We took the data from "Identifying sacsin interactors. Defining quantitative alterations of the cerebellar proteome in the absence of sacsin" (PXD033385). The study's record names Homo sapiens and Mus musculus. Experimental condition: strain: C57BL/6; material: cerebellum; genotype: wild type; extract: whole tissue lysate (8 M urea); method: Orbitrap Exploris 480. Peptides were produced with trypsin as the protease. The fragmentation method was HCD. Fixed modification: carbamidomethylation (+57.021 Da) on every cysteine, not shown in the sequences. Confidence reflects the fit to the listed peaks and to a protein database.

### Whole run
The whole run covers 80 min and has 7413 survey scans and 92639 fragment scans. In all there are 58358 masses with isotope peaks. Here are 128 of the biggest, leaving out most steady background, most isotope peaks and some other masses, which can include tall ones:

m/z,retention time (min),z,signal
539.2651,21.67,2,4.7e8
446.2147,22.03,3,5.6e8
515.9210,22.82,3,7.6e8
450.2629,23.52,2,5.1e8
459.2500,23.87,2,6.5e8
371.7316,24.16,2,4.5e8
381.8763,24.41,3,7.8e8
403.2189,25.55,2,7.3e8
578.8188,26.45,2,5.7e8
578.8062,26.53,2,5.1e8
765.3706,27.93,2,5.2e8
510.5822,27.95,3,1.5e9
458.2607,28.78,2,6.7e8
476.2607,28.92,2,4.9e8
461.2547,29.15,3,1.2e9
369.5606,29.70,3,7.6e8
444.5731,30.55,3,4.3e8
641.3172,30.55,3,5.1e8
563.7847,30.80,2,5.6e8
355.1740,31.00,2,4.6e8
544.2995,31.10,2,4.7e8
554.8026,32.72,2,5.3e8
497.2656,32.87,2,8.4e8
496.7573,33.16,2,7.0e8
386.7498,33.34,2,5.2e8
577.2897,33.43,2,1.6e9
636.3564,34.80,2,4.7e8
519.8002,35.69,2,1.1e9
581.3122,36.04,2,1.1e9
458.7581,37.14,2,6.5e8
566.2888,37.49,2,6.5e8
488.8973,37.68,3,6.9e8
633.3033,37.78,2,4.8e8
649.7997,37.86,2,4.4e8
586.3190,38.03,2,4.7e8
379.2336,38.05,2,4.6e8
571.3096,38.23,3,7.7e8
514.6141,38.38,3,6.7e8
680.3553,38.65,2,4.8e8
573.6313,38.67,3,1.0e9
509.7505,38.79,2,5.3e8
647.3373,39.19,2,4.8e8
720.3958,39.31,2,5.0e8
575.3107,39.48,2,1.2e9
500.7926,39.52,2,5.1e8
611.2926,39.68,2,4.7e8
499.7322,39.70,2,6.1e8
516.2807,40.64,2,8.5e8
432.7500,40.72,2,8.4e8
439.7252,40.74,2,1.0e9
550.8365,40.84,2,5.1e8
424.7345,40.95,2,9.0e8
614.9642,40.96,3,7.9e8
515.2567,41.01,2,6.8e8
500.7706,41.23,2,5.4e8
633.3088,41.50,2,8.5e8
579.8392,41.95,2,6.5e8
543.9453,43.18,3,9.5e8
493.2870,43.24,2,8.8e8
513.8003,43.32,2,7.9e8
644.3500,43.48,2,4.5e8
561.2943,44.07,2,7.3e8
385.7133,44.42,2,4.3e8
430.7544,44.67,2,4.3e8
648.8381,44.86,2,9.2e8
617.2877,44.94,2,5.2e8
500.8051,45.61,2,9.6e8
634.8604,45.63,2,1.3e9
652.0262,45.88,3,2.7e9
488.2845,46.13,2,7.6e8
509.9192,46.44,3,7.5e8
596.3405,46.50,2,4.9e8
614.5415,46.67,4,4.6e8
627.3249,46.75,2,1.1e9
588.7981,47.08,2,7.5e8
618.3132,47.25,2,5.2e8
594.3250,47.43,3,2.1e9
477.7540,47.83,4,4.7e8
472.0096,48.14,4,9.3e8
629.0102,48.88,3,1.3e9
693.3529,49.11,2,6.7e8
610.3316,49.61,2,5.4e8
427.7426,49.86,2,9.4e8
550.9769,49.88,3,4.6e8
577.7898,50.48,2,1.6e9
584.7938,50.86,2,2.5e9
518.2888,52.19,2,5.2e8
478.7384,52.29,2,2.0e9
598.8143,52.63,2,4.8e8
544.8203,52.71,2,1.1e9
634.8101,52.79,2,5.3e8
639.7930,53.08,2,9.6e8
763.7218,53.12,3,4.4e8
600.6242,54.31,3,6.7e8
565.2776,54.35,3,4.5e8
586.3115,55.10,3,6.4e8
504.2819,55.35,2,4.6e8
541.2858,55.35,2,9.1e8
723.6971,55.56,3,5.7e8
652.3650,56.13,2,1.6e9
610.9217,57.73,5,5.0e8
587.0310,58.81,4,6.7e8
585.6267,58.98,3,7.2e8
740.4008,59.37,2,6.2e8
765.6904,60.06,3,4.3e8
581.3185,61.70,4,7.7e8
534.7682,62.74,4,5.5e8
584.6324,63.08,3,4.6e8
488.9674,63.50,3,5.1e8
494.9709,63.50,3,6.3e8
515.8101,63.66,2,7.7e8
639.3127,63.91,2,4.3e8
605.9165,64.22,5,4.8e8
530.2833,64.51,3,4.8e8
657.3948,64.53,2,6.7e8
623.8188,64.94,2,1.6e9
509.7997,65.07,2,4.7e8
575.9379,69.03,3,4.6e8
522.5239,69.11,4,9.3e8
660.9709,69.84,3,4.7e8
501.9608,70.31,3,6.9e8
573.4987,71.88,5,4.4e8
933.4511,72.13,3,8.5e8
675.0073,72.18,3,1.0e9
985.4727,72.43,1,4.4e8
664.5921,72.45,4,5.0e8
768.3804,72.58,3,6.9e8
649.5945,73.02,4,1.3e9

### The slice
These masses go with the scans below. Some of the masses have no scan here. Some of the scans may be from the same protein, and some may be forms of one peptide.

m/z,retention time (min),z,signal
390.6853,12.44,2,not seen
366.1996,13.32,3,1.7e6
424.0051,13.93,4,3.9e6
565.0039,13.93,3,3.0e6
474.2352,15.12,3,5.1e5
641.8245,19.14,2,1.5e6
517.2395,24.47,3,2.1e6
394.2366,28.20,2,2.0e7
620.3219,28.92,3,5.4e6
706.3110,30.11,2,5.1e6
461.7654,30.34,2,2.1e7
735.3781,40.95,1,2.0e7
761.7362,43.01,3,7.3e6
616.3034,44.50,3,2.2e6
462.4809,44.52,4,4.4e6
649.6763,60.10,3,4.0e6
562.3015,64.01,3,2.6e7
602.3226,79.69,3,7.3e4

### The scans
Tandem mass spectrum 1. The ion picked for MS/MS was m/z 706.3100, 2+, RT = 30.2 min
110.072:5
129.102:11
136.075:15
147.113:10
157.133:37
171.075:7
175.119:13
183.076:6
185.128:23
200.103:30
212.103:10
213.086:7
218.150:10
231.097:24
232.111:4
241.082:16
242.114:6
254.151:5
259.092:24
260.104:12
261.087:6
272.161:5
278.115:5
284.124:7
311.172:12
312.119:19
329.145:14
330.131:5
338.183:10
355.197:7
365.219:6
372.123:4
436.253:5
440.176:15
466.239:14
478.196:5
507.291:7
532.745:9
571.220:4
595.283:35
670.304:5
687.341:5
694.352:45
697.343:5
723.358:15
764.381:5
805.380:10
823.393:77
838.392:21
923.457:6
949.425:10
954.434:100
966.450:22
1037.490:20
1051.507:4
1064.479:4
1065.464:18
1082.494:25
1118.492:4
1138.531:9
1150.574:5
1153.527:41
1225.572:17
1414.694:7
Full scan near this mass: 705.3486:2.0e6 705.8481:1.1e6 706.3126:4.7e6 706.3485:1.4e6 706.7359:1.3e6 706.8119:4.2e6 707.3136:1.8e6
Sequence: EEAQMEVEQYR (99%)
From: V-type proton ATPase subunit G 2 (Atp6v1g2, Q9WTT4)
Assigned peaks: 175.119 = y1, 338.183 = y2, 466.239 = y3, 595.283 = y4, 694.352 = y5, 823.393 = y6, 954.434 = y7, 1082.494 = y8, 1153.527 = y9, 259.092 = b2, 330.131 = b3, 805.380 = y6-H2O, 1064.479 = y8-H2O, 1065.464 = y8-NH3, 532.745 = y8-H2O++, 241.082 = b2-H2O, 312.119 = b3-H2O, 440.176 = b4-H2O, 571.220 = b5-H2O, 231.097 = a2, 200.103 = int AQ, 232.111 = int QM-CO, 260.104 = int QM, 329.145 = int EAQ, 136.075 = immonium Y

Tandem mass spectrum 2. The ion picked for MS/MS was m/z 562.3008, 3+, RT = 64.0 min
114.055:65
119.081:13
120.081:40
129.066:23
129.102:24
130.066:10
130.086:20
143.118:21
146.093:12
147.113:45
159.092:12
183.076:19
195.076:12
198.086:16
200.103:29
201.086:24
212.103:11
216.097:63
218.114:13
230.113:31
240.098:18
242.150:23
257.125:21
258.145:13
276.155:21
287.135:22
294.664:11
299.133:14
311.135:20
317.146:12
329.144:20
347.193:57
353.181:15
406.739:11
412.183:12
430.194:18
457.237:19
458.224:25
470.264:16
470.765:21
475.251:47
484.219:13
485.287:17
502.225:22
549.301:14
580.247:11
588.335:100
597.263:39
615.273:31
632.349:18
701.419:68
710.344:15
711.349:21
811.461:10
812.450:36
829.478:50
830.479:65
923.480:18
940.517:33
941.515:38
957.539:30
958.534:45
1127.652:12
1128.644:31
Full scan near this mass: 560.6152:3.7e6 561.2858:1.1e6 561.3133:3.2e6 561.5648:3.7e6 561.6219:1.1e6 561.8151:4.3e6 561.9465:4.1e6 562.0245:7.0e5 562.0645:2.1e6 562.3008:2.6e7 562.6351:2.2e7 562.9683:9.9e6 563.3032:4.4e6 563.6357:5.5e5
Sequence: (+42.01)-ASQTQGIQQLLQAEK (99%)
From: V-type proton ATPase subunit G 2 (Atp6v1g2, Q9WTT4)
Assigned peaks: 147.113 = y1, 276.155 = y2, 347.193 = y3, 475.251 = y4, 588.335 = y5, 701.419 = y6, 829.478 = y7, 957.539 = y8, 1127.652 = y10, 114.055 = b1, 201.086 = b2, 329.144 = b3, 430.194 = b4, 615.273 = b6, 129.102 = y1-H2O, 130.086 = y1-NH3, 258.145 = y2-H2O, 130.066 = y2-NH3++, 457.237 = y4-H2O, 458.224 = y4-NH3, 811.461 = y7-H2O, 812.450 = y7-NH3, 940.517 = y8-NH3, 470.264 = y8-H2O++, 183.076 = b2-H2O, 311.135 = b3-H2O, 412.183 = b4-H2O, 597.263 = b6-H2O, 710.344 = b7-H2O, 198.086 = int SQ-H2O, 200.103 = int QA, 212.103 = int QT-H2O, 216.097 = int SQ, 230.113 = int QT, 242.150 = int IQ, 257.125 = int QQ, 287.135 = int TQG, 299.133 = int SQT-H2O, 317.146 = int SQT, 941.515 = y8-NH3 M+1

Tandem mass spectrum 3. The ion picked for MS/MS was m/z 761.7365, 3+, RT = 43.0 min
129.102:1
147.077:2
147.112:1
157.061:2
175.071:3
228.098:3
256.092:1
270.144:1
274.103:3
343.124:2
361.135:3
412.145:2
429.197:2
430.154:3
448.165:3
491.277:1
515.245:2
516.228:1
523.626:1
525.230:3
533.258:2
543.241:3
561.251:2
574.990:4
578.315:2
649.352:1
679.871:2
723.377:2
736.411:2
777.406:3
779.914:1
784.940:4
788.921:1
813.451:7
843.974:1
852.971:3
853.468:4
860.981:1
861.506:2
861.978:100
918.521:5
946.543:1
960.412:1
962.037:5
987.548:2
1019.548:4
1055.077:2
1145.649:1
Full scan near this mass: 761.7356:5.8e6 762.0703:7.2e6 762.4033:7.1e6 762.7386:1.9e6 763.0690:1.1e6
Sequence: SSADSLPGPISRQPLGAASGSSLK (99%)
From: Nuclear receptor coactivator 5 (Ncoa5, Q91W39)
Assigned peaks: 147.112 = y1, 491.277 = y5, 578.315 = y6, 649.352 = y7, 777.406 = y9, 987.548 = y11, 679.871 = y14++, 736.411 = y15++, 784.940 = y16++, 813.451 = y17++, 861.978 = y18++, 918.521 = y19++, 962.037 = y20++, 1019.548 = y21++, 1055.077 = y22++, 175.071 = b2, 361.135 = b4, 448.165 = b5, 561.251 = b6, 129.102 = y1-H2O, 852.971 = y18-H2O++, 853.468 = y18-NH3++, 157.061 = b2-H2O, 228.098 = b3-H2O, 343.124 = b4-H2O, 430.154 = b5-H2O, 543.241 = b6-H2O, 147.077 = a2, 533.258 = a6, 256.092 = int SAD-H2O, 274.103 = int SAD

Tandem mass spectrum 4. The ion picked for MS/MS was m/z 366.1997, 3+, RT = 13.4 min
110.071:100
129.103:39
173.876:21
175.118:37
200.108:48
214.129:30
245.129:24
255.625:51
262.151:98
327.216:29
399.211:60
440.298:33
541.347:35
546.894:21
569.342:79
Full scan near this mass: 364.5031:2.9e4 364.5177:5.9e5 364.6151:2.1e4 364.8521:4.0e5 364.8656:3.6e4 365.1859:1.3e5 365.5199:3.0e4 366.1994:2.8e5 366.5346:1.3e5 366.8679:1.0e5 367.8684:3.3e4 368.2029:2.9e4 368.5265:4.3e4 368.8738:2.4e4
Sequence: GRLLEEHSR (99%)
From: Delta-1-pyrroline-5-carboxylate dehydrogenase, mitochondrial (Aldh4a1, Q8CHT0)
Assigned peaks: 175.118 = y1, 262.151 = y2, 399.211 = y3, 200.108 = y3++, 214.129 = b2, 327.216 = b3, 440.298 = b4, 569.342 = b5, 245.129 = y2-NH3, 255.625 = y4-H2O++, 541.347 = a5, 110.071 = immonium H

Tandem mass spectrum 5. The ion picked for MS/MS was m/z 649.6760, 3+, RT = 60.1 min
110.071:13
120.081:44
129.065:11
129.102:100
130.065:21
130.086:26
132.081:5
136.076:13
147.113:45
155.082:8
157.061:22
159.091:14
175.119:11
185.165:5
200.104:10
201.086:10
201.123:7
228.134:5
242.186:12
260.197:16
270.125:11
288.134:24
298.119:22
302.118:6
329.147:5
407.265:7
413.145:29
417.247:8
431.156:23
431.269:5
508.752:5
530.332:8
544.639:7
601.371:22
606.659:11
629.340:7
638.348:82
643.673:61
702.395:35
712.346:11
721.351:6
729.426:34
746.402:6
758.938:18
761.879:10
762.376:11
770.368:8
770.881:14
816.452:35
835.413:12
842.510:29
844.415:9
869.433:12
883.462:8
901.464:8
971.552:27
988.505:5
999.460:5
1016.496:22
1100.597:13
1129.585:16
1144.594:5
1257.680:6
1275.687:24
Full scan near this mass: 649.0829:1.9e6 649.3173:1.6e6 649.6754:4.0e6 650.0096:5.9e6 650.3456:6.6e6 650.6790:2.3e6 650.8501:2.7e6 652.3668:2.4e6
Sequence: EWDLKPMADRAQVFLK (99%)
From: Delta-1-pyrroline-5-carboxylate dehydrogenase, mitochondrial (Aldh4a1, Q8CHT0)
Assigned peaks: 147.113 = y1, 260.197 = y2, 407.265 = y3, 431.269 = y7++, 1275.687 = y11, 638.348 = y11++, 702.395 = y12++, 758.938 = y13++, 816.452 = y14++, 544.639 = y14+++, 606.659 = y15+++, 431.156 = b3, 721.351 = b12++, 770.881 = b13++, 844.415 = b14++, 129.102 = y1-H2O, 130.086 = y1-NH3, 242.186 = y2-H2O, 1257.680 = y11-H2O, 629.340 = y11-H2O++, 298.119 = b2-H2O, 413.145 = b3-H2O, 712.346 = b12-H2O++, 761.879 = b13-H2O++, 762.376 = b13-NH3++, 835.413 = b14-H2O++, 288.134 = a2, 643.673 = p-H2O+++, 200.104 = int AQ, 228.134 = int QV, 120.081 = immonium F, 159.091 = immonium W

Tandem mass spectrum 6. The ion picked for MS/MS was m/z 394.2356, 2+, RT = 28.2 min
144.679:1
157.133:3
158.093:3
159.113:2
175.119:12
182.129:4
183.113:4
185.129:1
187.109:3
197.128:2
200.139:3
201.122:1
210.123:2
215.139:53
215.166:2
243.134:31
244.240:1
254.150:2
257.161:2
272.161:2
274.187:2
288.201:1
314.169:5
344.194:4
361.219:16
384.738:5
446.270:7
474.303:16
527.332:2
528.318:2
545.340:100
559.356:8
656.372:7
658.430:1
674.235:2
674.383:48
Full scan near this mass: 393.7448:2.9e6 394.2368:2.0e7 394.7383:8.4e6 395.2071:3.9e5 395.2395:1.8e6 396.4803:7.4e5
Sequence: LEALSVR (99%)
From: Ran-specific GTPase-activating protein (Ranbp1, P34022)
Assigned peaks: 175.119 = y1, 274.187 = y2, 361.219 = y3, 474.303 = y4, 545.340 = y5, 674.383 = y6, 243.134 = b2, 314.169 = b3, 158.093 = y1-NH3, 257.161 = y2-NH3, 344.194 = y3-NH3, 527.332 = y5-H2O, 528.318 = y5-NH3, 656.372 = y6-H2O, 215.139 = a2, 157.133 = int AL-CO, 159.113 = int SV-CO, 183.113 = int LS-H2O, 185.129 = int AL, 187.109 = int SV, 201.122 = int LS, 254.150 = int ALS-H2O, 272.161 = int ALS

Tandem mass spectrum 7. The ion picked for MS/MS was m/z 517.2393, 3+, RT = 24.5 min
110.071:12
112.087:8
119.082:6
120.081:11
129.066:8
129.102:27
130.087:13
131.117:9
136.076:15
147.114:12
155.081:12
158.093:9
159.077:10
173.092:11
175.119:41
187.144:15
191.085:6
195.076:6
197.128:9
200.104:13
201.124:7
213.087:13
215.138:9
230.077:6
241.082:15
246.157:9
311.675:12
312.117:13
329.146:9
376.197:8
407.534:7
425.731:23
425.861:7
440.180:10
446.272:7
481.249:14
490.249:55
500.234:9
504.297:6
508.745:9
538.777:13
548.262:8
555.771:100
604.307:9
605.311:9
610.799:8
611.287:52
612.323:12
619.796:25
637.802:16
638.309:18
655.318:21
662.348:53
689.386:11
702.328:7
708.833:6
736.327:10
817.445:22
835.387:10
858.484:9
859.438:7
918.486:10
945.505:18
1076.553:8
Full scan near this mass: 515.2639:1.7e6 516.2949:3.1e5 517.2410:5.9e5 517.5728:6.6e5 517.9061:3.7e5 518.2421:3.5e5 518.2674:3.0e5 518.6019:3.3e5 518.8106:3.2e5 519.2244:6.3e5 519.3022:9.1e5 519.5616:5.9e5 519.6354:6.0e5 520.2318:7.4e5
Sequence: (-18.01)-EEAQMEVEQYRR (75%)
From: V-type proton ATPase subunit G 2 (Atp6v1g2, Q9WTT4), if the peptide is right
Assigned peaks: 175.119 = y1, 311.675 = y4++, 376.197 = y5++, 425.731 = y6++, 490.249 = y7++, 555.771 = y8++, 619.796 = y9++, 655.318 = y10++, 241.082 = b2, 312.117 = b3, 440.180 = b4, 158.093 = y1-NH3, 605.311 = y4-NH3, 481.249 = y7-H2O++, 610.799 = y9-H2O++, 611.287 = y9-NH3++, 213.087 = a2, 200.104 = int AQ, 329.146 = int EAQ, 112.087 = immonium R-NH3, 136.076 = immonium Y

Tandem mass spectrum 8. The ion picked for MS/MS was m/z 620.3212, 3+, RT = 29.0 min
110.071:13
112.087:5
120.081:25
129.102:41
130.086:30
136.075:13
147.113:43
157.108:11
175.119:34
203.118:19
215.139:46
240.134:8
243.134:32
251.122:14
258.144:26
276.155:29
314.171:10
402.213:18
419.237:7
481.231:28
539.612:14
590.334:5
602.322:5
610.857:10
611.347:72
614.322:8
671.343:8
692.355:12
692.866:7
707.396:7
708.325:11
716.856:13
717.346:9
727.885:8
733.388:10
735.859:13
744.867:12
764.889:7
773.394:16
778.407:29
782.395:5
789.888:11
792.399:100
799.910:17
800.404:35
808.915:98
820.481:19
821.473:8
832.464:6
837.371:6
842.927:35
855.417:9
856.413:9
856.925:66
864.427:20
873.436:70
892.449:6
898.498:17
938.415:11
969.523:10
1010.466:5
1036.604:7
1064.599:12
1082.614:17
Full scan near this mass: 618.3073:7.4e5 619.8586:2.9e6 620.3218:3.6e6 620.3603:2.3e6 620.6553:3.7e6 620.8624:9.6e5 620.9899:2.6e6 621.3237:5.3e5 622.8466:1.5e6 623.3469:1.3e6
Sequence: LEALSVREAREEAEEK (99%)
From: Ran-specific GTPase-activating protein (Ranbp1, P34022)
Assigned peaks: 147.113 = y1, 276.155 = y2, 481.231 = y8++, 716.856 = y12++, 773.394 = y13++, 808.915 = y14++, 539.612 = y14+++, 873.436 = y15++, 243.134 = b2, 314.171 = b3, 898.498 = b8, 727.885 = b13++, 792.399 = b14++, 856.925 = b15++, 129.102 = y1-H2O, 130.086 = y1-NH3, 258.144 = y2-H2O, 764.889 = y13-NH3++, 799.910 = y14-H2O++, 800.404 = y14-NH3++, 864.427 = y15-H2O++, 215.139 = a2, 614.322 = p-H2O+++, 112.087 = immonium R-NH3

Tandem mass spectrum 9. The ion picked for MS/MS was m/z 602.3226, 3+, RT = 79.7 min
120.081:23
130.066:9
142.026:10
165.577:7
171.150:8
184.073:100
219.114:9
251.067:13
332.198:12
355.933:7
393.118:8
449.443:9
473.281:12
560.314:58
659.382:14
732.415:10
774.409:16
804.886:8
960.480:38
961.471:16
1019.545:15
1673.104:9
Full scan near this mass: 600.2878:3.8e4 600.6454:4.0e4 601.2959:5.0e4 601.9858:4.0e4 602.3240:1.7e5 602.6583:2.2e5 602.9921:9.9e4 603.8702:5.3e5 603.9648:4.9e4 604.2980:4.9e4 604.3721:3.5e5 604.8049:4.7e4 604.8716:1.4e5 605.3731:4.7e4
Sequence: FALITWIGEDVSGLQR (99%)
From: Coactosin-like protein (Cotl1, Q9CQI6)
Assigned peaks: 473.281 = y4, 560.314 = y5, 659.382 = y6, 774.409 = y7, 960.480 = y9, 219.114 = b2, 332.198 = b3, 732.415 = b6, 120.081 = immonium F

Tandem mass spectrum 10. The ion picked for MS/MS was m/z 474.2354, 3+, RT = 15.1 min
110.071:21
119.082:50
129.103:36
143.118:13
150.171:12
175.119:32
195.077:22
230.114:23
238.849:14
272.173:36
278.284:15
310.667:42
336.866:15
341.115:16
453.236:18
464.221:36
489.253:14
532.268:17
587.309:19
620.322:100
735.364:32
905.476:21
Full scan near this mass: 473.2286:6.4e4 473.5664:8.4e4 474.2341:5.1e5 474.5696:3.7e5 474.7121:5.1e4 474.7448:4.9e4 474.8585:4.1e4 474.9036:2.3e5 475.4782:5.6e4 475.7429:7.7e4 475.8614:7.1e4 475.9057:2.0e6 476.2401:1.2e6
Sequence: TQQSAGIDPNHPR (99%)
From: Ceramide kinase (Cerk, Q8K4Q7)
Assigned peaks: 175.119 = y1, 272.173 = y2, 620.322 = y5, 310.667 = y5++, 735.364 = y6, 453.236 = y8++, 532.268 = y10++, 230.114 = b2, 110.071 = immonium H

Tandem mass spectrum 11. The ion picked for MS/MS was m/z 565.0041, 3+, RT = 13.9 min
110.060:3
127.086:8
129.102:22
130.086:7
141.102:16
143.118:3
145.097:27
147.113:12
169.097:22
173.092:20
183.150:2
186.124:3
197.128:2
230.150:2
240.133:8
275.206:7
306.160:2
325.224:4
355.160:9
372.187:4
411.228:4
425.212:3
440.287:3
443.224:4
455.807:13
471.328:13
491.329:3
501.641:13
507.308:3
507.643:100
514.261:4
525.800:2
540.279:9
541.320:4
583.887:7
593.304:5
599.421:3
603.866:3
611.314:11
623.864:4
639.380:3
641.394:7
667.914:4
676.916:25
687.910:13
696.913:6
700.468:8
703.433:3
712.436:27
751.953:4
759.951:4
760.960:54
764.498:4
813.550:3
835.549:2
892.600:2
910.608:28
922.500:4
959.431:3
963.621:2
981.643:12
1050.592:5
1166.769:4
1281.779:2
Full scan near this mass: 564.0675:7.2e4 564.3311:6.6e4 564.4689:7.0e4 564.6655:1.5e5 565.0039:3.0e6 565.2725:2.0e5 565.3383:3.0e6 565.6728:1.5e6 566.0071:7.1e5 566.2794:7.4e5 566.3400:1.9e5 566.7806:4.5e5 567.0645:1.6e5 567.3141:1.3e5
Sequence: ATPAADGKAPLTKPVKK (99%)
From: Cell cycle exit and neuronal differentiation protein 1 (Cend1, Q9JKC6)
Assigned peaks: 147.113 = y1, 275.206 = y2, 471.328 = y4, 599.421 = y5, 700.468 = y6, 813.550 = y7, 910.608 = y8, 455.807 = y8++, 981.643 = y9, 491.329 = y9++, 1166.769 = y11, 583.887 = y11++, 1281.779 = y12, 641.394 = y12++, 676.916 = y13++, 712.436 = y14++, 760.960 = y15++, 507.643 = y15+++, 173.092 = b2, 129.102 = y1-H2O, 130.086 = y1-NH3, 892.600 = y8-H2O, 963.621 = y9-H2O, 667.914 = y13-H2O++, 703.433 = y14-H2O++, 751.953 = y15-H2O++, 145.097 = a2, 141.102 = int PA-CO, 169.097 = int PA, 186.124 = int GK, 197.128 = int PV, 230.150 = int TK, 240.133 = int PAA, 325.224 = int KPV, 355.160 = int PAAD, 372.187 = int ADGK, 440.287 = int PLTK, 540.279 = int PAADGK

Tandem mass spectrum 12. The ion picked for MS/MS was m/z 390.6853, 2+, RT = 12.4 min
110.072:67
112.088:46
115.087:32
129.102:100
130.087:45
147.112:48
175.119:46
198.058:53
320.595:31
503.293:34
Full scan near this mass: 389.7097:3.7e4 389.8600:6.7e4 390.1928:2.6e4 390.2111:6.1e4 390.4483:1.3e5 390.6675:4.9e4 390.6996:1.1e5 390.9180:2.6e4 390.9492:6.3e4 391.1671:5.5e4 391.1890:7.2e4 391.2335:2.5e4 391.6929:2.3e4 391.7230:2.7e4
Sequence: KGDMSSR (40%)
From: Periodic tryptophan protein 2 homolog (Pwp2, Q8BU03), if the peptide is right
Assigned peaks: 175.119 = y1, 112.088 = immonium R-NH3

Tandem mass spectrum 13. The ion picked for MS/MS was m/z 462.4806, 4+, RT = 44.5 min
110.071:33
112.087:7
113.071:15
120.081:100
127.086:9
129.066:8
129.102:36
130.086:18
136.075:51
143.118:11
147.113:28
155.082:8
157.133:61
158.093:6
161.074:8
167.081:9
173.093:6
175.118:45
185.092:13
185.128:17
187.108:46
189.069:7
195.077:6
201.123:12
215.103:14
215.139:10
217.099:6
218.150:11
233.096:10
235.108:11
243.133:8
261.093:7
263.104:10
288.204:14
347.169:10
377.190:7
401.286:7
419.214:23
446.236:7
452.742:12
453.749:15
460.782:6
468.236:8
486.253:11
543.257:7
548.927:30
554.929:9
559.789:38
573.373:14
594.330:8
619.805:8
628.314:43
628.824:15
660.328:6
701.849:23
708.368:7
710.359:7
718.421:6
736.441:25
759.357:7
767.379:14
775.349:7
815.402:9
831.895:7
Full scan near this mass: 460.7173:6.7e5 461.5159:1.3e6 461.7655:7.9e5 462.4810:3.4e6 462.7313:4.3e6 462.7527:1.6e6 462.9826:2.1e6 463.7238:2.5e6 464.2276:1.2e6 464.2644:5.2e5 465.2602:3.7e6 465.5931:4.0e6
Sequence: AIEMFHFRGPSQVGDR (99%)
From: Acyl-coenzyme A thioesterase 11 (Acot11, Q8VHQ9)
Assigned peaks: 175.118 = y1, 347.169 = y3, 446.236 = y4, 815.402 = y8, 486.253 = y9++, 559.789 = y10++, 628.314 = y11++, 419.214 = y11+++, 701.849 = y12++, 468.236 = y12+++, 767.379 = y13++, 831.895 = y14++, 554.929 = y14+++, 185.128 = b2, 158.093 = y1-NH3, 619.805 = y11-NH3++, 157.133 = a2, 127.086 = int GP-CO, 155.082 = int GP, 167.081 = int PS-H2O, 185.092 = int PS, 215.139 = int IE-CO, 243.133 = int IE, 110.071 = immonium H, 112.087 = immonium R-NH3, 120.081 = immonium F

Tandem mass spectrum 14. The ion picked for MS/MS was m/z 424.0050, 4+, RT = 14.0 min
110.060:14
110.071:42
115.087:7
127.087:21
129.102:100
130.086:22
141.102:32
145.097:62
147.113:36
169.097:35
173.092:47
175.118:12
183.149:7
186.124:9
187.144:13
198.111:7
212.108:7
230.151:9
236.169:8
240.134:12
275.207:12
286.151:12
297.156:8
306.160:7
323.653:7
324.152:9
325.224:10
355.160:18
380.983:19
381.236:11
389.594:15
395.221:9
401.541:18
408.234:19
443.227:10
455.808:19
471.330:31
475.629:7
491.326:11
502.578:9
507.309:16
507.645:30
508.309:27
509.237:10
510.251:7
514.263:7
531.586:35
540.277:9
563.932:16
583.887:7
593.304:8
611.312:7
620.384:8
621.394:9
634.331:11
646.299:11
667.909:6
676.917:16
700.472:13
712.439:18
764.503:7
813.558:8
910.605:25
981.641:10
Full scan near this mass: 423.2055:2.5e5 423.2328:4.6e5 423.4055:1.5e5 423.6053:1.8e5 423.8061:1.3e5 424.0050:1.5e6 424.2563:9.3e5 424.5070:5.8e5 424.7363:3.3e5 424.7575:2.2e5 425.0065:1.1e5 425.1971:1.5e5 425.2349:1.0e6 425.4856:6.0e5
The same neutral mass as scan 11, at another charge and at about the same time. Shared peaks include scan 11's y8, y8++, y9, y9++, y11++, y13++, y14++ and y15+++.
Sequence: ATPAADGKAPLTKPVKK (99%)
From: Cell cycle exit and neuronal differentiation protein 1 (Cend1, Q9JKC6)
Assigned peaks: 147.113 = y1, 275.207 = y2, 471.330 = y4, 236.169 = y4++, 700.472 = y6, 813.558 = y7, 910.605 = y8, 455.808 = y8++, 981.641 = y9, 491.326 = y9++, 583.887 = y11++, 389.594 = y11+++, 676.917 = y13++, 712.439 = y14++, 507.645 = y15+++, 380.983 = y15++++, 173.092 = b2, 408.234 = b13+++, 129.102 = y1-H2O, 130.086 = y1-NH3, 667.909 = y13-H2O++, 509.237 = b6-H2O, 145.097 = a2, 240.134 = int PAA, 325.224 = int KPV, 355.160 = int PAAD, 540.277 = int PAADGK, 381.236 = y15++++ M+1

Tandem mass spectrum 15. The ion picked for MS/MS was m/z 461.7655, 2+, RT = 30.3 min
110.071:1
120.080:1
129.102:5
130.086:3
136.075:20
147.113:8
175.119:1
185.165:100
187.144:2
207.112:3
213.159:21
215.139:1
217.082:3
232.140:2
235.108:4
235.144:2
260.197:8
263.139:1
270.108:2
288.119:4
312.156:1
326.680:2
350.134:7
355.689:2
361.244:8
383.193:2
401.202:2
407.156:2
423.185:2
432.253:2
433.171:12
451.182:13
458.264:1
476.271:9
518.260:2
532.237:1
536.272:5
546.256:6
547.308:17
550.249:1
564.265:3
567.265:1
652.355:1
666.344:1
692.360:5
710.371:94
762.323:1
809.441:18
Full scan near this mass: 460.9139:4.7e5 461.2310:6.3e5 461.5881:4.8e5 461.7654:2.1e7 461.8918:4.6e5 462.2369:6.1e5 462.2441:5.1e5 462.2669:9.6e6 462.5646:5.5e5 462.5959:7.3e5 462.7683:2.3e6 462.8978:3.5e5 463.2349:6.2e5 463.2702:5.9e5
Sequence: LVYADTIK (99%)
From: Acyl-coenzyme A thioesterase 11 (Acot11, Q8VHQ9)
Assigned peaks: 147.113 = y1, 260.197 = y2, 361.244 = y3, 476.271 = y4, 547.308 = y5, 710.371 = y6, 355.689 = y6++, 809.441 = y7, 213.159 = b2, 129.102 = y1-H2O, 130.086 = y1-NH3, 458.264 = y4-H2O, 692.360 = y6-H2O, 185.165 = a2, 187.144 = int TI-CO, 207.112 = int YA-CO, 215.139 = int TI, 217.082 = int DT, 235.108 = int YA, 235.144 = int VY-CO, 263.139 = int VY, 270.108 = int ADT-H2O, 288.119 = int ADT, 350.134 = int YAD, 401.202 = int ADTI, 451.182 = int YADT, 136.075 = immonium Y

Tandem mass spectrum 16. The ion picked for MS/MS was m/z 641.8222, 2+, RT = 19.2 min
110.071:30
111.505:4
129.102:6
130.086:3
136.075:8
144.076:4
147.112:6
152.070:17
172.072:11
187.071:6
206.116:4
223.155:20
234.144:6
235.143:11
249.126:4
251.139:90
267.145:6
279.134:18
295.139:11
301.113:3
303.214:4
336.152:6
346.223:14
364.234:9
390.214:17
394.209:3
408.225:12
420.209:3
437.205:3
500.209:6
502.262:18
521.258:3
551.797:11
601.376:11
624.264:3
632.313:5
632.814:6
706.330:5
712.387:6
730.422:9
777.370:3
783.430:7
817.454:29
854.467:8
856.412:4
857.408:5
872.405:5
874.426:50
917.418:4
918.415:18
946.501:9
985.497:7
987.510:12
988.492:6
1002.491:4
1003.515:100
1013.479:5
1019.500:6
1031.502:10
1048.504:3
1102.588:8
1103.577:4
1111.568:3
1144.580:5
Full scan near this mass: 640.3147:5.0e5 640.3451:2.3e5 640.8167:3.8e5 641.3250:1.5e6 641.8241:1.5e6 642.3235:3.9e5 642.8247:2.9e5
Sequence: (+43.01)-QEQAAAPGPAATK (40%)
From: Cell cycle exit and neuronal differentiation protein 1 (Cend1, Q9JKC6), if the peptide is right
Assigned peaks: 147.112 = y1, 712.387 = y8, 783.430 = y9, 854.467 = y10, 1111.568 = y12, 172.072 = b1, 301.113 = b2, 500.209 = b4, 129.102 = y1-H2O, 130.086 = y1-NH3, 624.264 = b6-H2O, 144.076 = a1, 632.814 = p-H2O++

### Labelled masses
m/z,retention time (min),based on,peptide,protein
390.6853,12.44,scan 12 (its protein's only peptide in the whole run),KGDMSSR (only a guess),"Pwp2, if the peptide is right (rests on one peptide)"
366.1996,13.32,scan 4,GRLLEEHSR,Aldh4a1
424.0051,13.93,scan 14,ATPAADGKAPLTKPVKK,Cend1
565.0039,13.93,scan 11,ATPAADGKAPLTKPVKK,Cend1
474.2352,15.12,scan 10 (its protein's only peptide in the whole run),TQQSAGIDPNHPR,Cerk (rests on one peptide)
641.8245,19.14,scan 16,(+43.01)-QEQAAAPGPAATK (only a guess),"Cend1, if the peptide is right"
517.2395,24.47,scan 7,(-18.01)-EEAQMEVEQYRR (uncertain),"Atp6v1g2, if the peptide is right"
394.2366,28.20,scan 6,LEALSVR,Ranbp1
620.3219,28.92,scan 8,LEALSVREAREEAEEK,Ranbp1
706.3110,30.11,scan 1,EEAQMEVEQYR,Atp6v1g2
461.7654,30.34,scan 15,LVYADTIK,Acot11
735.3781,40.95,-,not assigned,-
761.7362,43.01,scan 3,SSADSLPGPISRQPLGAASGSSLK,Ncoa5
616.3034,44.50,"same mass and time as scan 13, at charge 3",AIEMFHFRGPSQVGDR,Acot11
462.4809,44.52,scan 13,AIEMFHFRGPSQVGDR,Acot11
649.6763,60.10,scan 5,EWDLKPMADRAQVFLK,Aldh4a1
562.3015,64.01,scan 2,(+42.01)-ASQTQGIQQLLQAEK,Atp6v1g2
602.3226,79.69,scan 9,FALITWIGEDVSGLQR,Cotl1

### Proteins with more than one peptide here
- Scans 1 and 2: 2 peptides of V-type proton ATPase subunit G 2 (Atp6v1g2, Q9WTT4). These scans cover residues 2-16 and 38-48 of its 118 residues. Scan 7 may belong here too.
- Scans 4 and 5: 2 peptides of Delta-1-pyrroline-5-carboxylate dehydrogenase, mitochondrial (Aldh4a1, Q8CHT0). These scans cover residues 114-129 and 365-373 of its 562 residues.
- Scans 6 and 8: 2 peptides of Ran-specific GTPase-activating protein (Ranbp1, P34022). These scans cover residues 183-198 of its 203 residues.
- Scans 13 and 15: 2 peptides of Acyl-coenzyme A thioesterase 11 (Acot11, Q8VHQ9). These scans cover residues 187-194 and 267-282 of its 594 residues.